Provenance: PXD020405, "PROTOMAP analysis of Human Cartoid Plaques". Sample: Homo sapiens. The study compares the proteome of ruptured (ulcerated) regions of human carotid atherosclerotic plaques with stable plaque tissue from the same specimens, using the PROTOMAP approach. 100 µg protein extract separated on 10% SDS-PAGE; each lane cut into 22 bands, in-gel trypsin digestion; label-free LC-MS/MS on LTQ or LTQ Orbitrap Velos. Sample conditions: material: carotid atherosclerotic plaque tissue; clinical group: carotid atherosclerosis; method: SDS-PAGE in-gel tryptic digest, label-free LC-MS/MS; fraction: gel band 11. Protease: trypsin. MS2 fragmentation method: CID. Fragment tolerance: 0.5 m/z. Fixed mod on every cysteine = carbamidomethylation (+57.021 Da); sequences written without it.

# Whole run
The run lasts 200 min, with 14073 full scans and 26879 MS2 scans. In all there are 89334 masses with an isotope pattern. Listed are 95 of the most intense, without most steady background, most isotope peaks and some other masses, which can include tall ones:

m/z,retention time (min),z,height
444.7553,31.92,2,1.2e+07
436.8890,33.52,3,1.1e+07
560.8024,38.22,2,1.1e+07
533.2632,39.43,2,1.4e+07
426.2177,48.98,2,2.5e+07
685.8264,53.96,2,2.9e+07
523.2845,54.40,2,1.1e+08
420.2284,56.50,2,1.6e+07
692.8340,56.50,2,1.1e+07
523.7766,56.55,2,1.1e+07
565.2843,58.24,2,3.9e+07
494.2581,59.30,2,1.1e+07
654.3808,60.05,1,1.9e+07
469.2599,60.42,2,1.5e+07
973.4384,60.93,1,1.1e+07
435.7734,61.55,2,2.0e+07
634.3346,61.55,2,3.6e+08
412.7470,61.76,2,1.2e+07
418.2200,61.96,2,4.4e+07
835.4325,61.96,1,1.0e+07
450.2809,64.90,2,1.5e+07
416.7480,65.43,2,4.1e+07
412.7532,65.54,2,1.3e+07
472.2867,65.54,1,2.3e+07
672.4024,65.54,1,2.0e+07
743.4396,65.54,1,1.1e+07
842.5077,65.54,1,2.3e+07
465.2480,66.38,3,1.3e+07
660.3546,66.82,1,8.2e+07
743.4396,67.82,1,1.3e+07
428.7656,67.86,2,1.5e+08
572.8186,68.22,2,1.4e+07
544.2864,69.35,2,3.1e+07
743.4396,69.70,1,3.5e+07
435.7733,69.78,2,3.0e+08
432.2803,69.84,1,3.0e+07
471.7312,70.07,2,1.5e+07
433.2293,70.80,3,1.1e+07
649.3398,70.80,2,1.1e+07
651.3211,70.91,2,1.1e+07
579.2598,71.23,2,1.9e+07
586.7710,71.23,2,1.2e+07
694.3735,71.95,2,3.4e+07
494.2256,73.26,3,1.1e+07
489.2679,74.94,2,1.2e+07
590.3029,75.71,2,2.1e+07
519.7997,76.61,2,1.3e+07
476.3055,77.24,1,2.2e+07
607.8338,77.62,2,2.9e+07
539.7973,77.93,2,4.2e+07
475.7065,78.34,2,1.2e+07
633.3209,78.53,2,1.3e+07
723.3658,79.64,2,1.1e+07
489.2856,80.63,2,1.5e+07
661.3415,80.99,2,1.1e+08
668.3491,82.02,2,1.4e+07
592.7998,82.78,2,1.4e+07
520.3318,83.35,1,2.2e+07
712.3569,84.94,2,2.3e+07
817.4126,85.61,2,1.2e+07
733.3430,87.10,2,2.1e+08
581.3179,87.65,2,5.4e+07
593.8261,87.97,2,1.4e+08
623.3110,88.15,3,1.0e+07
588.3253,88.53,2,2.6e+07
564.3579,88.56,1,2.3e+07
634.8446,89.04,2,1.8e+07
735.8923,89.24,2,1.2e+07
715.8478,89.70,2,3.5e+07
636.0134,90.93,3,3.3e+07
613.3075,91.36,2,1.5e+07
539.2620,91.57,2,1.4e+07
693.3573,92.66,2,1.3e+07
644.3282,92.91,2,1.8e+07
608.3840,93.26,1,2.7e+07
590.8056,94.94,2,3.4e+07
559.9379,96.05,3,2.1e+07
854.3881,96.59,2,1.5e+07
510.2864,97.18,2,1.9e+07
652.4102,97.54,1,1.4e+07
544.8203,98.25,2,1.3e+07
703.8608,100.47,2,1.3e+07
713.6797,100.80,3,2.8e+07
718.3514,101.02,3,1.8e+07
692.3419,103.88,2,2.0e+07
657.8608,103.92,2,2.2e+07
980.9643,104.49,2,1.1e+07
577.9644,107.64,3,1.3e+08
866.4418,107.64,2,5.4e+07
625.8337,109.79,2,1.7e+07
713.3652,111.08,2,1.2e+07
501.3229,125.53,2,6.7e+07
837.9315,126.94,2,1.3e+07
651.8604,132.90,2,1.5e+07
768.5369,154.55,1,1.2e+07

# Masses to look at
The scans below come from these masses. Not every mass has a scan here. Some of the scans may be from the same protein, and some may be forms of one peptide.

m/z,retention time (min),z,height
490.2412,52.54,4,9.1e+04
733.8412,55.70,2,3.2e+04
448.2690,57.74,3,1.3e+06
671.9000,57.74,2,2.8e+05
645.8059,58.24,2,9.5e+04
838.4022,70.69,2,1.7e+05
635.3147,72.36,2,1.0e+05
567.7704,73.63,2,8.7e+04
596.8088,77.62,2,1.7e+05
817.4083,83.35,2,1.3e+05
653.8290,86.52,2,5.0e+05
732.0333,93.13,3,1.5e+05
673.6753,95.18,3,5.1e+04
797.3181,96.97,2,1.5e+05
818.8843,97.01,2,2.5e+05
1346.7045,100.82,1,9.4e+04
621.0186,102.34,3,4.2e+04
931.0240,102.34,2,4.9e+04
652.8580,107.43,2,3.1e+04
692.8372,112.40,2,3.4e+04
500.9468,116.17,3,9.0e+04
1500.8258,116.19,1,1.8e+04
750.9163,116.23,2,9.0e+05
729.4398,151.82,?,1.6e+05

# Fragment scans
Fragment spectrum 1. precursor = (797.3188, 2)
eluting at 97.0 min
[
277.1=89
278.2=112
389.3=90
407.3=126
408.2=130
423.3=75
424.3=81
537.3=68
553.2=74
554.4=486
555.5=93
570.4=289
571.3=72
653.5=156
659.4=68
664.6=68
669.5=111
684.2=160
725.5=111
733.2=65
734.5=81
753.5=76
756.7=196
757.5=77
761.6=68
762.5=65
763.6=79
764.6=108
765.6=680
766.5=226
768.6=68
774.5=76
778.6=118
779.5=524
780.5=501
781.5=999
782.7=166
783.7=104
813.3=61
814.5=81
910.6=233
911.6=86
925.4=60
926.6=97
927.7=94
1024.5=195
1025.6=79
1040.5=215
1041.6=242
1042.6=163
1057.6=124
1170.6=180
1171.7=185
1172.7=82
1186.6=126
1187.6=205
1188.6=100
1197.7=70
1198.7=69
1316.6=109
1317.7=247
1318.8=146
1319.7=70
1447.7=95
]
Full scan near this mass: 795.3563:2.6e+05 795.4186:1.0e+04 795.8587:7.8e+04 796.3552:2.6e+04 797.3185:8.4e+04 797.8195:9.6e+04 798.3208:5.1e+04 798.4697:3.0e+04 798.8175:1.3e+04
ID: M(ox)EM(ox)EMEQVFEMK (confidence 0.75) or M(ox)EMEM(ox)EQVFEMK (confidence 0.20)
Protein: Septin-7 (SEPTIN7, Q16181)
Interpreted peaks under the best match:
- b2, 277.1
- y2, 278.2
- y3-H2O, 389.3
- y3, 407.3
- b3, 424.3
- y4-NH3, 537.3
- b4, 553.2
- y4, 554.4
- y4 M+1, 555.5
- y5, 653.5
- y10++, 659.4
- b5, 684.2
- y6-H2O, 763.6
- y6, 781.5
- b6, 813.3
- y7, 910.6
- y7 M+1, 911.6
- b8, 1040.5
- y8, 1041.6
- y8 M+1, 1042.6
- y9, 1170.6
- b9, 1187.6
- b9 M+1, 1188.6
- b10, 1316.6
- y10, 1317.7
- y10 M+1, 1318.8
- b11, 1447.7

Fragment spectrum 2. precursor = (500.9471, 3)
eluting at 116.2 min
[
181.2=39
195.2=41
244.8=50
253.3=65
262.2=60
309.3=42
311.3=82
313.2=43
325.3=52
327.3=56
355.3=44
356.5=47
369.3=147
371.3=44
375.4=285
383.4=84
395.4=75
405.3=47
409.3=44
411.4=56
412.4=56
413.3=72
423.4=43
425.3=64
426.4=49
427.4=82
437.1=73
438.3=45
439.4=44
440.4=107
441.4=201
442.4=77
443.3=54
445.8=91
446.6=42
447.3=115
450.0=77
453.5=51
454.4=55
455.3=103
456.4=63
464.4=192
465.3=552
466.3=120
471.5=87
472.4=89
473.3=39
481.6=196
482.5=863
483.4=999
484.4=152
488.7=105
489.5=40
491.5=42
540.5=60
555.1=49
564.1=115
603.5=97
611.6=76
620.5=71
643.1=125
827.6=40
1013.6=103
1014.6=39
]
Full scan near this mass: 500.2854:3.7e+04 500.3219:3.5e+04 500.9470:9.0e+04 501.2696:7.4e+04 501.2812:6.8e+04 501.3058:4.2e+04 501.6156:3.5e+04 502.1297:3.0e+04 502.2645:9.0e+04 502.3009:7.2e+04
ID: VVDLLATDADIISR (confidence 0.99)
Protein: Adenylosuccinate synthetase isozyme 1 (ADSS1, Q8N142)
Interpreted peaks:
- y4++, 244.8
- y2, 262.2
- y3, 375.4
- y7++, 395.4
- b4-H2O, 409.3
- b4, 427.4
- y8++, 445.8
- b9++, 450.0
- y9-H2O++, 472.4
- y9++, 481.6
- b5, 540.5
- b11++, 564.1
- y5, 603.5
- b12++, 620.5
- y12-H2O++, 643.1
- b8, 827.6
- b10, 1013.6
- b10 M+1, 1014.6

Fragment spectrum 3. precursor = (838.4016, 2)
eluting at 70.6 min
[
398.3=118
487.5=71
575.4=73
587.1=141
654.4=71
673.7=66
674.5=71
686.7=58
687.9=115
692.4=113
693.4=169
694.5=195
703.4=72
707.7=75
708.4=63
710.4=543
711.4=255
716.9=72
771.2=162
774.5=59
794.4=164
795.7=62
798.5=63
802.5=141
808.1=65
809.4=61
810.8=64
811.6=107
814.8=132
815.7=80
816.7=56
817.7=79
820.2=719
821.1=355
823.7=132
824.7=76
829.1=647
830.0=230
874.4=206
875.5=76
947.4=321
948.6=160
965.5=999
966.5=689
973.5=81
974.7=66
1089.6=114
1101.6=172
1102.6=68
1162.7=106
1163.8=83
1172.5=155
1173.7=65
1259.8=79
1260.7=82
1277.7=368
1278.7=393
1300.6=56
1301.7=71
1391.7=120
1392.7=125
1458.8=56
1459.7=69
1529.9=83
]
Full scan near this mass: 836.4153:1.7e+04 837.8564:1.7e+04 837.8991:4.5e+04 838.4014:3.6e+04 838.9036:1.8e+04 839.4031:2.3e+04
ID: unassigned

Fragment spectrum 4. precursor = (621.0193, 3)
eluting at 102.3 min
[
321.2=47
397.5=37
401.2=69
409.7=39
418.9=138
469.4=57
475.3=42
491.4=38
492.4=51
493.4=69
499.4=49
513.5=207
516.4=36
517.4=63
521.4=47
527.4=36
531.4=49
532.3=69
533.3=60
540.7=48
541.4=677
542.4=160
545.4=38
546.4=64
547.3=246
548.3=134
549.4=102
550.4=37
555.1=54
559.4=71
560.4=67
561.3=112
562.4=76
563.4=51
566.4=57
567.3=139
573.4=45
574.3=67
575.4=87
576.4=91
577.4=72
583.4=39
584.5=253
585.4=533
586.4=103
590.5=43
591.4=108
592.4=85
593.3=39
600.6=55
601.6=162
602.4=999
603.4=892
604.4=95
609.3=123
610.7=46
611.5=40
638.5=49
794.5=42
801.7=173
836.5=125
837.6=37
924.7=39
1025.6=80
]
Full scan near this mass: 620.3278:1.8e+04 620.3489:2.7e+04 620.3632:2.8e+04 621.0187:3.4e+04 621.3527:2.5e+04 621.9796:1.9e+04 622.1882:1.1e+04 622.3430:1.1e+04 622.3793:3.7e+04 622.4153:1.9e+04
ID: LQALQEAGLTPTPPPSLK (confidence 0.60)
Protein: Sorting nexin-21 (SNX21, Q969T3), if the peptide is right
Interpreted peaks:
- y8++, 418.9
- y9++, 469.4
- b10++, 513.5
- y5, 541.4
- y5 M+1, 542.4
- y6, 638.5
- b16++ or y16-H2O++, 801.7
- y8, 836.5
- y8 M+1, 837.6
- b9, 924.7
- b10, 1025.6

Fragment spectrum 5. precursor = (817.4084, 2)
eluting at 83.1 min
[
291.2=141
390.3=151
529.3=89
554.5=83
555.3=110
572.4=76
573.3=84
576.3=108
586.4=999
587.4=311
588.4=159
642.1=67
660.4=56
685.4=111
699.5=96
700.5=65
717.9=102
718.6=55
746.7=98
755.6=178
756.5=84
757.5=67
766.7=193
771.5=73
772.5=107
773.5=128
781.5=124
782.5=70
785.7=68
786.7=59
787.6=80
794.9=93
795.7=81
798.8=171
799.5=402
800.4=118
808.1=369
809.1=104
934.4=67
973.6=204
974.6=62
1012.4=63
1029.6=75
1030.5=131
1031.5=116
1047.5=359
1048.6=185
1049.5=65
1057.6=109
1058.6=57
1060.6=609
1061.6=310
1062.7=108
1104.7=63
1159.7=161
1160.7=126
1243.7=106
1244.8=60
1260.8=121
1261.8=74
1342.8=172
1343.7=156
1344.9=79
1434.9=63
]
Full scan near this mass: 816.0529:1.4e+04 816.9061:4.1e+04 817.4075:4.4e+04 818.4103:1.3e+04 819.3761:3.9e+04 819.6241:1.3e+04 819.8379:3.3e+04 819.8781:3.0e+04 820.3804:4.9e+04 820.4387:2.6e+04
ID: KNQDSEVDGGITLEK at M+1 (confidence 0.30)
Protein: Two pore channel protein 1 (TPCN1, Q9ULQ1), if the peptide is right
Interpreted peaks:
- b5-H2O, 555.3
- b11++, 572.4
- b5, 573.3
- y5-NH3, 586.4
- y5-NH3 M+1, 587.4
- y6, 660.4
- b6-NH3, 685.4
- y7-H2O, 699.5
- a7, 773.5
- prec-H2O++, 808.1
- b9, 973.6
- b9 M+1, 974.6
- b10-H2O, 1012.4
- b10, 1030.5
- y10, 1060.6
- y10 M+1, 1061.6

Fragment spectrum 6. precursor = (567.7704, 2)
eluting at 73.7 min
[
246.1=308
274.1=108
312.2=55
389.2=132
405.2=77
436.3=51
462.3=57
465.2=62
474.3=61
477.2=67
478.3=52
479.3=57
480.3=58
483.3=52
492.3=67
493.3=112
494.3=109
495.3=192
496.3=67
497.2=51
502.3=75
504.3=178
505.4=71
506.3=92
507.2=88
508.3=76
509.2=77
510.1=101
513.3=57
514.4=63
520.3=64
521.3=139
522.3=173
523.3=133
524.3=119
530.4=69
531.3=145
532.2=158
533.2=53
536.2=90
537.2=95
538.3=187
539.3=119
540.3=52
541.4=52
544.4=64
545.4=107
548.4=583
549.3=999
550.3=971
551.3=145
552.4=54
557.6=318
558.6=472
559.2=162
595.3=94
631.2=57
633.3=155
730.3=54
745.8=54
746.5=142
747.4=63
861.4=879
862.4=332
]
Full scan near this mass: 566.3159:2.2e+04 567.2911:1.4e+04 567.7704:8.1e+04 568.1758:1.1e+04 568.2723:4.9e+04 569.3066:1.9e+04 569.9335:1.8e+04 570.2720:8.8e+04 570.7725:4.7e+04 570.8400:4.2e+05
ID: CIDLEVEEK (confidence 0.98)
Protein: Hsp90 co-chaperone Cdc37 (CDC37, Q16543)
Interpreted peaks:
- a2, 246.1
- b2, 274.1
- b3, 389.2
- y3, 405.2
- b4, 502.3
- y4, 504.3
- y4 M+1, 505.4
- prec-H2O++, 558.6
- b5, 631.2
- y5, 633.3
- y6, 746.5
- y6 M+1, 747.4
- y7, 861.4
- y7 M+1, 862.4

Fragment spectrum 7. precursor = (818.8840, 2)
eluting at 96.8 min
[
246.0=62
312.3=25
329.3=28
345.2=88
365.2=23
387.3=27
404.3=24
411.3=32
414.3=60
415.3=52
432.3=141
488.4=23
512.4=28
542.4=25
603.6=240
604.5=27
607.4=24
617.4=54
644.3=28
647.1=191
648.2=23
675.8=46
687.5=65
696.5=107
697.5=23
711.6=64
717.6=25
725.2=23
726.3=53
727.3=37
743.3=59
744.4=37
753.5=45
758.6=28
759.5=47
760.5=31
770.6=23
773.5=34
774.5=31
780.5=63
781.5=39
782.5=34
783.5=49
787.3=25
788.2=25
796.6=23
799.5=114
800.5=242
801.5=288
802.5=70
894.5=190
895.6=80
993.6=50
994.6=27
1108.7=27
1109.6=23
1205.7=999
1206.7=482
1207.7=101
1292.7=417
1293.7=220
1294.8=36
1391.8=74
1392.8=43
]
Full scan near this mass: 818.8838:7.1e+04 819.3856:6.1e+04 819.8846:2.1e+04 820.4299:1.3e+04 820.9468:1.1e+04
ID: MNVSPDVNYEELAR (confidence 0.99)
Protein: 26S proteasome regulatory subunit 6A (PSMC3, P17980)
Interpreted peaks:
- b3, 345.2
- a4, 404.3
- b4-H2O, 414.3
- b4, 432.3
- y4, 488.4
- b5-NH3, 512.4
- y10++, 603.6
- y5, 617.4
- b6, 644.3
- y11++, 647.1
- y12++, 696.5
- b7-NH3, 726.3
- y13++, 753.5
- y6, 780.5
- y6 M+1, 781.5
- y7, 894.5
- y7 M+1, 895.6
- y8, 993.6
- y8 M+1, 994.6
- y9, 1108.7
- y9 M+1, 1109.6
- y10, 1205.7
- y10 M+1, 1206.7
- y11, 1292.7
- y11 M+1, 1293.7

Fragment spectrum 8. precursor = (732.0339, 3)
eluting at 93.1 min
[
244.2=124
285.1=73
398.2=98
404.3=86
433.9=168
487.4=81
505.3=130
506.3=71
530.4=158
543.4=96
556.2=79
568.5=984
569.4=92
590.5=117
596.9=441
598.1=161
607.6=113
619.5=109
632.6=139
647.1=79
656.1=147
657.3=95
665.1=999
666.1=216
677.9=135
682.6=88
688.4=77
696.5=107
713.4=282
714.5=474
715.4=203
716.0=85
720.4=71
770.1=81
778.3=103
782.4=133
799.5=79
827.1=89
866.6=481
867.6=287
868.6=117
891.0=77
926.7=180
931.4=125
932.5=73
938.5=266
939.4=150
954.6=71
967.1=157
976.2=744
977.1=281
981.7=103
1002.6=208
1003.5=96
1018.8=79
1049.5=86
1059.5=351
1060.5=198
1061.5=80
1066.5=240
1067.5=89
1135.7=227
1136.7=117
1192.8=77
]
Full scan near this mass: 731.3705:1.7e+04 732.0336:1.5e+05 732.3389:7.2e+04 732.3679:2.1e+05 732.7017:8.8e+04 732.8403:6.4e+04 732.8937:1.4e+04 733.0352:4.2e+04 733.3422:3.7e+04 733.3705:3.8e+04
ID: ASEAKEGEEAGPGDPLLEAVPK (confidence 0.99)
Protein: Hsp90 co-chaperone Cdc37 (CDC37, Q16543)
Interpreted peaks:
- y2, 244.2
- y8++, 433.9
- b5, 487.4
- b11++, 530.4
- y5, 543.4
- y11++, 568.5
- y12++, 596.9
- b13++, 607.6
- y13++, 632.6
- b14++, 665.1
- b15++, 713.4
- b16++, 770.1
- y8, 866.6
- y8 M+1, 867.6
- b18++, 891.0
- b19++, 926.7
- b9, 931.4
- b9 M+1, 932.5
- b20-H2O++, 967.1
- b20++, 976.2
- y9, 981.7
- b10, 1002.6
- b10 M+1, 1003.5
- y20++, 1018.8
- b11, 1059.5
- b11 M+1, 1060.5
- y11, 1135.7
- y11 M+1, 1136.7
- y12, 1192.8

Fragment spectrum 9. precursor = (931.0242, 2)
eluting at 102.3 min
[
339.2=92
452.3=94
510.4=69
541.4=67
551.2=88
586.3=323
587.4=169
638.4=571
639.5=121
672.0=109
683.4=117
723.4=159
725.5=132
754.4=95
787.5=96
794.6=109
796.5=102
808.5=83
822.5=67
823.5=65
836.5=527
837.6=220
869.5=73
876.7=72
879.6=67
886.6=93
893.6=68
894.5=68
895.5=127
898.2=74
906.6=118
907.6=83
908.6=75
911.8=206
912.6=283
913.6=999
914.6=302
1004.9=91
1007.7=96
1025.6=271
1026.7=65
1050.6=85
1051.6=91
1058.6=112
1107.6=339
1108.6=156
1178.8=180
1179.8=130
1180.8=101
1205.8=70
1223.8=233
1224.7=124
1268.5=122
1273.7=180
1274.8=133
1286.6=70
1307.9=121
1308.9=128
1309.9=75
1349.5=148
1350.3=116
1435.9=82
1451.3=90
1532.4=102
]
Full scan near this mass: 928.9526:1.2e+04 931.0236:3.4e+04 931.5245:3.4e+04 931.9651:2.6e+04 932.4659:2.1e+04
ID: LQALQEAGLTPTPPPSLK (confidence 0.90)
Protein: Sorting nexin-21 (SNX21, Q969T3)
Interpreted peaks:
- y5, 541.4
- y6, 638.4
- y6 M+1, 639.5
- b6, 683.4
- b7, 754.4
- b8-NH3, 794.6
- y8, 836.5
- y8 M+1, 837.6
- b9-H2O, 906.6
- b10-H2O, 1007.7
- b10, 1025.6
- b10 M+1, 1026.7
- y10, 1050.6
- y11, 1107.6
- y11 M+1, 1108.6
- y12, 1178.8
- y12 M+1, 1179.8
- b12-H2O, 1205.8
- b12, 1223.8
- b12 M+1, 1224.7
- y14, 1435.9

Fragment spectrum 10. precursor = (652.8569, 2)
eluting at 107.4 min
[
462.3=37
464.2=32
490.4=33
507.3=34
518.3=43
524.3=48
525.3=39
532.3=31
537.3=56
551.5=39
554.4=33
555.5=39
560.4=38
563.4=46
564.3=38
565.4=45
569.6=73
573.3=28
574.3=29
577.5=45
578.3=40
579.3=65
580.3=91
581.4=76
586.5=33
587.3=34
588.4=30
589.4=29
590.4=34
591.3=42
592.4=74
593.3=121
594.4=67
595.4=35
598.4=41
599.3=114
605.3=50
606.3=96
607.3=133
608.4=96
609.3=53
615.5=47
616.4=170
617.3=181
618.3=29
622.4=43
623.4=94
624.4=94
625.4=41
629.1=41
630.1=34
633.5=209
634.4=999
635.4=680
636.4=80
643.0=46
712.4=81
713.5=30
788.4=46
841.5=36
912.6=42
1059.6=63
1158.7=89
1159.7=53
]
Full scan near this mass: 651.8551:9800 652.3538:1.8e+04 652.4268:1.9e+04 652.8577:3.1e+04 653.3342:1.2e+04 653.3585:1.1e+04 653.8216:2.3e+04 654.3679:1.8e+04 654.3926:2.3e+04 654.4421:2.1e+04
ID: VKEEIIEAFVQ (confidence 0.75)
Protein: Vasodilator-stimulated phosphoprotein (VASP, P50552), if the peptide is right
Interpreted peaks:
- y4, 464.2
- y5, 593.3
- b5, 599.3
- b6, 712.4
- b6 M+1, 713.5
- b7, 841.5
- b8, 912.6
- b10, 1158.7
- b10 M+1, 1159.7

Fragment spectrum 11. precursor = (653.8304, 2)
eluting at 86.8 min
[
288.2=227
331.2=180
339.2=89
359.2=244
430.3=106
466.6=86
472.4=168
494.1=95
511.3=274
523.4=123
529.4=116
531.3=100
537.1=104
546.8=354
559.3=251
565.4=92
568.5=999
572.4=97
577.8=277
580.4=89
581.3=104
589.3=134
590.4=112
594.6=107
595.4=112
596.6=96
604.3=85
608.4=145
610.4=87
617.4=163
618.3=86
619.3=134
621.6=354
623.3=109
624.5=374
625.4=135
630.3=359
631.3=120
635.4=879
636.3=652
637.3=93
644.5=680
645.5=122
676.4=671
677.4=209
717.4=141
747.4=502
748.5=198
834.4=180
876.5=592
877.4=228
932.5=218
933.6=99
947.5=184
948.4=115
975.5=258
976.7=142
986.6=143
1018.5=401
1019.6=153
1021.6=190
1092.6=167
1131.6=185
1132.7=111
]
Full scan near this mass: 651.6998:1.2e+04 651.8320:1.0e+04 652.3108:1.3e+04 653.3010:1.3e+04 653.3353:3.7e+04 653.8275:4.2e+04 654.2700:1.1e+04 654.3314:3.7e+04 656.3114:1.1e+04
ID: AVCVEAGM(ox)IALR at M+1 (confidence 0.90)
Protein: 26S proteasome regulatory subunit 6A (PSMC3, P17980)
Interpreted peaks:
- y2, 288.2
- b3, 331.2
- y3, 359.2
- b4, 430.3
- y4, 472.4
- a5, 531.3
- b5, 559.3
- y10++, 568.5
- y5, 619.3
- b6, 630.3
- b6 M+1, 631.3
- prec-H2O++, 644.5
- y6, 676.4
- y6 M+1, 677.4
- y7, 747.4
- y7 M+1, 748.5
- b8, 834.4
- y8, 876.5
- y8 M+1, 877.4
- b9, 947.5
- b9 M+1, 948.4
- y9, 975.5
- y9 M+1, 976.7
- b10, 1018.5
- b10 M+1, 1019.6
- b11, 1131.6
- b11 M+1, 1132.7

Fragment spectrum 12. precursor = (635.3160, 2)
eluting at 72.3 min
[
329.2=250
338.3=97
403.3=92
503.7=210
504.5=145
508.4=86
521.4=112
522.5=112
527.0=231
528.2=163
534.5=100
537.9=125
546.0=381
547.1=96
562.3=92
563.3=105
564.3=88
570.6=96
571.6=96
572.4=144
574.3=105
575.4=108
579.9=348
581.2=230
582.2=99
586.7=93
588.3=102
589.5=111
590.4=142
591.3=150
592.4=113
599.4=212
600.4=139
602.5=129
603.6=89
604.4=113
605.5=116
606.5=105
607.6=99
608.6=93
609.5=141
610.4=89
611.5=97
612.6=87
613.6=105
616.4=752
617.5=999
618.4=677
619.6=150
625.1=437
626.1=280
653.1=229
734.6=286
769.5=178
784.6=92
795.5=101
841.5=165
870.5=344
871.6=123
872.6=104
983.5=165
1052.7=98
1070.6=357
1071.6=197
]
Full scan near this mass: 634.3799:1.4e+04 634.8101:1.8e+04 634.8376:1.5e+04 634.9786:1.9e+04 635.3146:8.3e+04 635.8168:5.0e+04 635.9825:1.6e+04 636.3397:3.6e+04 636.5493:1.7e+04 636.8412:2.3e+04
ID: AQSLTCTGLYR (confidence 0.99)
Protein: Sorting nexin-21 (SNX21, Q969T3)
Interpreted peaks:
- y2, 338.3
- y4, 508.4
- y5, 609.5
- y6, 769.5
- y7, 870.5
- y7 M+1, 871.6
- y8, 983.5
- y9, 1070.6
- y9 M+1, 1071.6

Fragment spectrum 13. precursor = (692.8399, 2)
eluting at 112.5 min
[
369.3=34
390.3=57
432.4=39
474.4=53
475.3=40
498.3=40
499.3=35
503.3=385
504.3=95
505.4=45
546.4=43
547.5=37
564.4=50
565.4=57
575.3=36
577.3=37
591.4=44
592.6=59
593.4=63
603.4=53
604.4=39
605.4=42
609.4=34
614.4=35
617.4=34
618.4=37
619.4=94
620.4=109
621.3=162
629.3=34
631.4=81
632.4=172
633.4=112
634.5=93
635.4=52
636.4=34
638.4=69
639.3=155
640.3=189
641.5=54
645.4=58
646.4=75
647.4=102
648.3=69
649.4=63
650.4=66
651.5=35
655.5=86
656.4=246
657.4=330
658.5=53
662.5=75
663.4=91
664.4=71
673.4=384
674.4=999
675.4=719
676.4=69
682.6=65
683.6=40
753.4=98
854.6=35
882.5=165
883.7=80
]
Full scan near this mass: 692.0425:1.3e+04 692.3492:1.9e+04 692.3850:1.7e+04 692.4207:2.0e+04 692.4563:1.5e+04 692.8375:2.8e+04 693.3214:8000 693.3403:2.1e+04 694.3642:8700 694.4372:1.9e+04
ID: (fo)-VFDLELHPACR (confidence 0.85)
Protein: Procollagen C-endopeptidase enhancer 1 (PCOLCE, Q15113)
Interpreted peaks:
- b3, 390.3
- y4 or b4, 503.3
- b5-H2O, 614.4
- y10-H2O++, 620.4
- b5, 632.4
- y5, 640.3
- y5 M+1, 641.5
- y6, 753.4
- b7 or y7, 882.5

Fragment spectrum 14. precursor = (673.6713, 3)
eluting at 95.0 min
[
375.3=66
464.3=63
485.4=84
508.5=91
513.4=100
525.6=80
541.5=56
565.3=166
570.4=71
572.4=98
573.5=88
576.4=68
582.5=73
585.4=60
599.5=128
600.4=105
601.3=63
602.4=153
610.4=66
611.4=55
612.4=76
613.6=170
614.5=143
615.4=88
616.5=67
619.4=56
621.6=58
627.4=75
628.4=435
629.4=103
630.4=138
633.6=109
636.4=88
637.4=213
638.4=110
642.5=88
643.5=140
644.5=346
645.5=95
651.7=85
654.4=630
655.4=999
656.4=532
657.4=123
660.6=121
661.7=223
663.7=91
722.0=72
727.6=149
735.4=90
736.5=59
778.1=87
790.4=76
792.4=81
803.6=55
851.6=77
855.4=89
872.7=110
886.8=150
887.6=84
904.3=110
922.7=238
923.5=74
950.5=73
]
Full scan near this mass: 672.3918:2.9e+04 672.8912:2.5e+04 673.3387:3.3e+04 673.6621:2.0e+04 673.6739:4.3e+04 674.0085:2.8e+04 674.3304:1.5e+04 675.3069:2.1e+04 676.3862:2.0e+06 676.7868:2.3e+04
ID: NHYEVLVLGGGSGGITM(ox)AAR at M+1 (confidence 0.60) or N(deam)HYEVLVLGGGSGGITM(ox)AAR (confidence 0.20)
Protein: Sulfide:quinone oxidoreductase, mitochondrial (SQOR, Q9Y6N5)
Interpreted peaks under the best match:
- y4, 464.3
- b9++, 513.4
- y5, 565.3
- b11++, 570.4
- y13++, 582.5
- b13++, 642.5
- b5, 643.5
- b15++, 727.6
- y7, 735.4
- b16++, 778.1
- y8, 792.4
- b17++, 851.6
- b7, 855.4
- b19++, 922.7
- b8-H2O, 950.5

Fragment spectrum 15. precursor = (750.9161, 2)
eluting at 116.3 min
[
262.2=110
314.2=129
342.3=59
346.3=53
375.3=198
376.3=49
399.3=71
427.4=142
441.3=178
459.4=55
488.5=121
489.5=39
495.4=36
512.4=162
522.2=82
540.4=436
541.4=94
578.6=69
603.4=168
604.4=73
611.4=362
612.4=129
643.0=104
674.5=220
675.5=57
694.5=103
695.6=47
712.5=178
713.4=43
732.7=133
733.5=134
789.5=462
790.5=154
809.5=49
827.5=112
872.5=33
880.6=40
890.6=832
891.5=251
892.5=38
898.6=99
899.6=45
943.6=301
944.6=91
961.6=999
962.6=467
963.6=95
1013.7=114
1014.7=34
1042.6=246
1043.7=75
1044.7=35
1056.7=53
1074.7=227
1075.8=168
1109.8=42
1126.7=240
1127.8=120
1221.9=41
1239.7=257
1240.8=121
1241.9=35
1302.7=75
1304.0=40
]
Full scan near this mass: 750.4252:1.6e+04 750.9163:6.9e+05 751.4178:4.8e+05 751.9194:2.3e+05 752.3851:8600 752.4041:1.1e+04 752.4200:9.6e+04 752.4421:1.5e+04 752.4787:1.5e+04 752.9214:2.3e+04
Same neutral mass as scan 2, at another charge and at about the same time. Recurring here: scan 2's b4, b5, b8, b10, y2, y3 and y5.
ID: VVDLLATDADIISR (confidence 0.99)
Protein: Adenylosuccinate synthetase isozyme 1 (ADSS1, Q8N142)
Interpreted peaks:
- y2, 262.2
- b3, 314.2
- y3, 375.3
- y3 M+1, 376.3
- a4, 399.3
- b4, 427.4
- y4, 488.5
- y4 M+1, 489.5
- a5, 512.4
- b5, 540.4
- b5 M+1, 541.4
- y5, 603.4
- y5 M+1, 604.4
- b6, 611.4
- b6 M+1, 612.4
- y12-H2O++, 643.0
- y6, 674.5
- y6 M+1, 675.5
- b7-H2O, 694.5
- b7-H2O M+1, 695.6
- b7, 712.5
- b7 M+1, 713.4
- y7, 789.5
- y7 M+1, 790.5
- b8-H2O, 809.5
- b8, 827.5
- y8-H2O, 872.5
- b9-H2O, 880.6
- y8, 890.6
- y8 M+1, 891.5
- b9, 898.6
- b9 M+1, 899.6
- y9-H2O, 943.6
- y9-H2O M+1, 944.6
- y9, 961.6
- y9 M+1, 962.6
- b10, 1013.7
- b10 M+1, 1014.7
- y10-H2O, 1056.7
- y10, 1074.7
- y10 M+1, 1075.8
- b11, 1126.7
- b11 M+1, 1127.8
- b12, 1239.7
- b12 M+1, 1240.8
- y12, 1302.7

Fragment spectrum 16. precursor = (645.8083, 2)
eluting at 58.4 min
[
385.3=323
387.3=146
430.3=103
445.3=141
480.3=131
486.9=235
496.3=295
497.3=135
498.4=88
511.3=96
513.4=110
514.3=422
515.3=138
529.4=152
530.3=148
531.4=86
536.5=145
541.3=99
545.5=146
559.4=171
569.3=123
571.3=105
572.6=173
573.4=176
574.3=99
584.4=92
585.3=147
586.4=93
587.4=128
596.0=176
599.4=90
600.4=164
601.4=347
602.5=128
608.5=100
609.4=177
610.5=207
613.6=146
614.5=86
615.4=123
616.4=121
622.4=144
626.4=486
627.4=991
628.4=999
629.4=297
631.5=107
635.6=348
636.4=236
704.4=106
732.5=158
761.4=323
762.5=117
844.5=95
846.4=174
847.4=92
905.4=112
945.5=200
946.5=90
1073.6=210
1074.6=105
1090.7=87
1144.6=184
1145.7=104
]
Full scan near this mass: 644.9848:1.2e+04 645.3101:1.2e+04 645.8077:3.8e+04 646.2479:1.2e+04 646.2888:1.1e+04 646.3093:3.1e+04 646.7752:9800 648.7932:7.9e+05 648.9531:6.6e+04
ID: SRWETGEVQAQ (confidence 0.99)
Protein: Lymphocyte-specific protein 1 (LSP1, P33241)
Interpreted peaks:
- b3, 430.3
- y4, 445.3
- b4-H2O, 541.3
- b4, 559.4
- y5, 574.3
- y6, 631.5
- y7, 732.5
- y8-NH3, 844.5
- b7, 846.4
- b7 M+1, 847.4
- b8, 945.5
- b8 M+1, 946.5
- b9, 1073.6
- b9 M+1, 1074.6
- b10, 1144.6
- b10 M+1, 1145.7

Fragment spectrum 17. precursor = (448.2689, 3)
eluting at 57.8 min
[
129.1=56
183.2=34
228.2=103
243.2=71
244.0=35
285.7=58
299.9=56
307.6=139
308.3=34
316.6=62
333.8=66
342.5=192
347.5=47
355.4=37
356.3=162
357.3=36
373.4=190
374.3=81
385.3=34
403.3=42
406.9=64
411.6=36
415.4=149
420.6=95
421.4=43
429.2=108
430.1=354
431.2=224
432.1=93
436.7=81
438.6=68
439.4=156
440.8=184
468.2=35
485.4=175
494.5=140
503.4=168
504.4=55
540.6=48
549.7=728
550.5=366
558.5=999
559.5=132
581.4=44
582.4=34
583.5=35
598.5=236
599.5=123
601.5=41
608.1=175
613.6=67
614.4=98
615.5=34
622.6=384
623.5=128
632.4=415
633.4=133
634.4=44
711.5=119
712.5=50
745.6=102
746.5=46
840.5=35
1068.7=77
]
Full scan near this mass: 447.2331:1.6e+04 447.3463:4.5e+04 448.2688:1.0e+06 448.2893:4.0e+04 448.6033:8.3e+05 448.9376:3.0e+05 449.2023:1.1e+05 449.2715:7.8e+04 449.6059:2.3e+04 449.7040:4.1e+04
ID: VKQELLEEVKK (confidence 0.99)
Protein: Vasodilator-stimulated phosphoprotein (VASP, P50552)
Interpreted peaks:
- b2, 228.2
- b5++, 299.9
- y5++, 316.6
- b3 or b6++, 356.3
- y6++, 373.4
- y3, 374.3
- y10+++, 415.4
- y7++, 430.1
- b4-NH3, 468.2
- y8++, 494.5
- y4, 503.4
- y4 M+1, 504.4
- y9++, 558.5
- b5-NH3, 581.4
- b5, 598.5
- b5 M+1, 599.5
- y10-H2O++, 613.6
- y10++, 622.6
- y5, 632.4
- y5 M+1, 633.4
- b6, 711.5
- b6 M+1, 712.5
- y6, 745.6
- y6 M+1, 746.5
- b7, 840.5
- b9, 1068.7

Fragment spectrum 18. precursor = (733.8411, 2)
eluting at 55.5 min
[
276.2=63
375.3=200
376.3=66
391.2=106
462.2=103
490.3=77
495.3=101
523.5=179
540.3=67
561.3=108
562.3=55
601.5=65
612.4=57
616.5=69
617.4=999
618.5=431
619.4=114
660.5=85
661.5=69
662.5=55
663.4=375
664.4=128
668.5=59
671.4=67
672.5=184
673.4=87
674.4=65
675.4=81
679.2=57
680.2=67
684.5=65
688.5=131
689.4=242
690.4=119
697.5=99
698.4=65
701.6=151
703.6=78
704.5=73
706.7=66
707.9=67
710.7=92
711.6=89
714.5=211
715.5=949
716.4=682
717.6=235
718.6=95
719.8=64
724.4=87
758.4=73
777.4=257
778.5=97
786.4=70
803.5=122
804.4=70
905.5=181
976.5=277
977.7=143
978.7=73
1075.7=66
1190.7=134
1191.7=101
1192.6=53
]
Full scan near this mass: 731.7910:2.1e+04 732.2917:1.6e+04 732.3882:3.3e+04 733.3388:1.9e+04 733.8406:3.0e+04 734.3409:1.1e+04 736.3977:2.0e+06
ID: MVCVM(ox)LPEDVEK at M+1 (confidence 0.98)
Protein: Cytochrome P450 11B1, mitochondrial (CYP11B1, P15538) (or a close relative)
Interpreted peaks:
- y2, 276.2
- y3, 375.3
- y3 M+1, 376.3
- b3, 391.2
- a4, 462.2
- y5-H2O, 601.5
- y5, 619.4
- y6, 716.4
- y6 M+1, 717.6
- prec-H2O++, 724.4
- y8 or b8, 976.5
- y9, 1075.7
- b10, 1190.7
- b10 M+1, 1191.7

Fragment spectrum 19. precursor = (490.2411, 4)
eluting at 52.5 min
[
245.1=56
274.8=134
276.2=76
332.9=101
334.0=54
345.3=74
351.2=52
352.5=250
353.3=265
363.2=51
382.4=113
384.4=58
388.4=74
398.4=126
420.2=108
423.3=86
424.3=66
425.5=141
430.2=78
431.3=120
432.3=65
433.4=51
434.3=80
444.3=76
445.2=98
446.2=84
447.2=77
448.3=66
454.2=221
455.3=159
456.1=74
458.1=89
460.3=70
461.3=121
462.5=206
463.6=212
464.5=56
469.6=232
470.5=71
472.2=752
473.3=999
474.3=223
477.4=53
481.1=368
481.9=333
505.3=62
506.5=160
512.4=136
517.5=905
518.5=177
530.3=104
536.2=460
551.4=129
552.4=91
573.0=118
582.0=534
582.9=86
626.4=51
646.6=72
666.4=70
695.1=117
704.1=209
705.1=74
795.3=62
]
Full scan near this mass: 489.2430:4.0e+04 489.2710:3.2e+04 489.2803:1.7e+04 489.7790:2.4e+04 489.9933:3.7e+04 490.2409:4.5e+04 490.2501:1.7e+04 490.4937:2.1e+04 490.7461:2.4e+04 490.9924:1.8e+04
ID: (pyro)-QLQAQDEEGGGHVPERPK (confidence 0.90)
Protein: Lymphocyte-specific protein 1 (LSP1, P33241)
Interpreted peaks:
- b3, 353.3
- y10++, 517.5
- y15+++, 536.2
- y11++, 582.0
- y5, 626.4
- y12++, 646.6
- y13++, 704.1

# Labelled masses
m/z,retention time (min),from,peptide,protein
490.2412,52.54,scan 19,(pyro)-QLQAQDEEGGGHVPERPK,LSP1
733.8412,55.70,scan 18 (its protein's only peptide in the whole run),MVCVM(ox)LPEDVEK at M+1,CYP11B1 (or a close relative) (rests on one peptide)
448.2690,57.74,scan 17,VKQELLEEVKK,VASP
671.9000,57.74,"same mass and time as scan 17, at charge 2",VKQELLEEVKK,VASP
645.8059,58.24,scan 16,SRWETGEVQAQ,LSP1
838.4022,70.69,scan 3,not assigned,-
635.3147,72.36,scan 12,AQSLTCTGLYR,SNX21
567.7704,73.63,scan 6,CIDLEVEEK,CDC37
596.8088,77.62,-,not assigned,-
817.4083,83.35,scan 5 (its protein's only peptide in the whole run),KNQDSEVDGGITLEK at M+1 (only a guess),"TPCN1, if the peptide is right (rests on one peptide)"
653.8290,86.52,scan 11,AVCVEAGM(ox)IALR at M+1,PSMC3
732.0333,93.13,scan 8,ASEAKEGEEAGPGDPLLEAVPK,CDC37
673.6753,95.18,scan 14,NHYEVLVLGGGSGGITM(ox)AAR at M+1 (uncertain),SQOR
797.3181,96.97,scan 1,M(ox)EM(ox)EMEQVFEMK (site uncertain),SEPTIN7
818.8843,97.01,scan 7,MNVSPDVNYEELAR,PSMC3
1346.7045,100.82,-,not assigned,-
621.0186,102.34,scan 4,LQALQEAGLTPTPPPSLK (uncertain),"SNX21, if the peptide is right"
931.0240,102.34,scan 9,LQALQEAGLTPTPPPSLK,SNX21
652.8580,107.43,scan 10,VKEEIIEAFVQ (uncertain),"VASP, if the peptide is right"
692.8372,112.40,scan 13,(fo)-VFDLELHPACR,PCOLCE
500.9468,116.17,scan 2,VVDLLATDADIISR,ADSS1
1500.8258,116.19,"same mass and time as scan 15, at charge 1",VVDLLATDADIISR,ADSS1
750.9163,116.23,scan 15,VVDLLATDADIISR,ADSS1
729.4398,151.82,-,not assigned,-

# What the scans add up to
- Scans 6 and 8: 2 peptides of Hsp90 co-chaperone Cdc37 (CDC37, Q16543). These scans cover residues 194-202 and 348-369 of its 378 residues.
- Scans 7 and 11: 2 peptides of 26S proteasome regulatory subunit 6A (PSMC3, P17980). These scans cover residues 373-386 and 398-409 of its 439 residues.
- Scans 9 and 12: 2 peptides of Sorting nexin-21 (SNX21, Q969T3). These scans cover residues 247-257 and 347-364 of its 373 residues. Scan 4 may belong here too.
- Scans 16 and 19: 2 peptides of Lymphocyte-specific protein 1 (LSP1, P33241). These scans cover residues 43-60 and 265-275 of its 339 residues.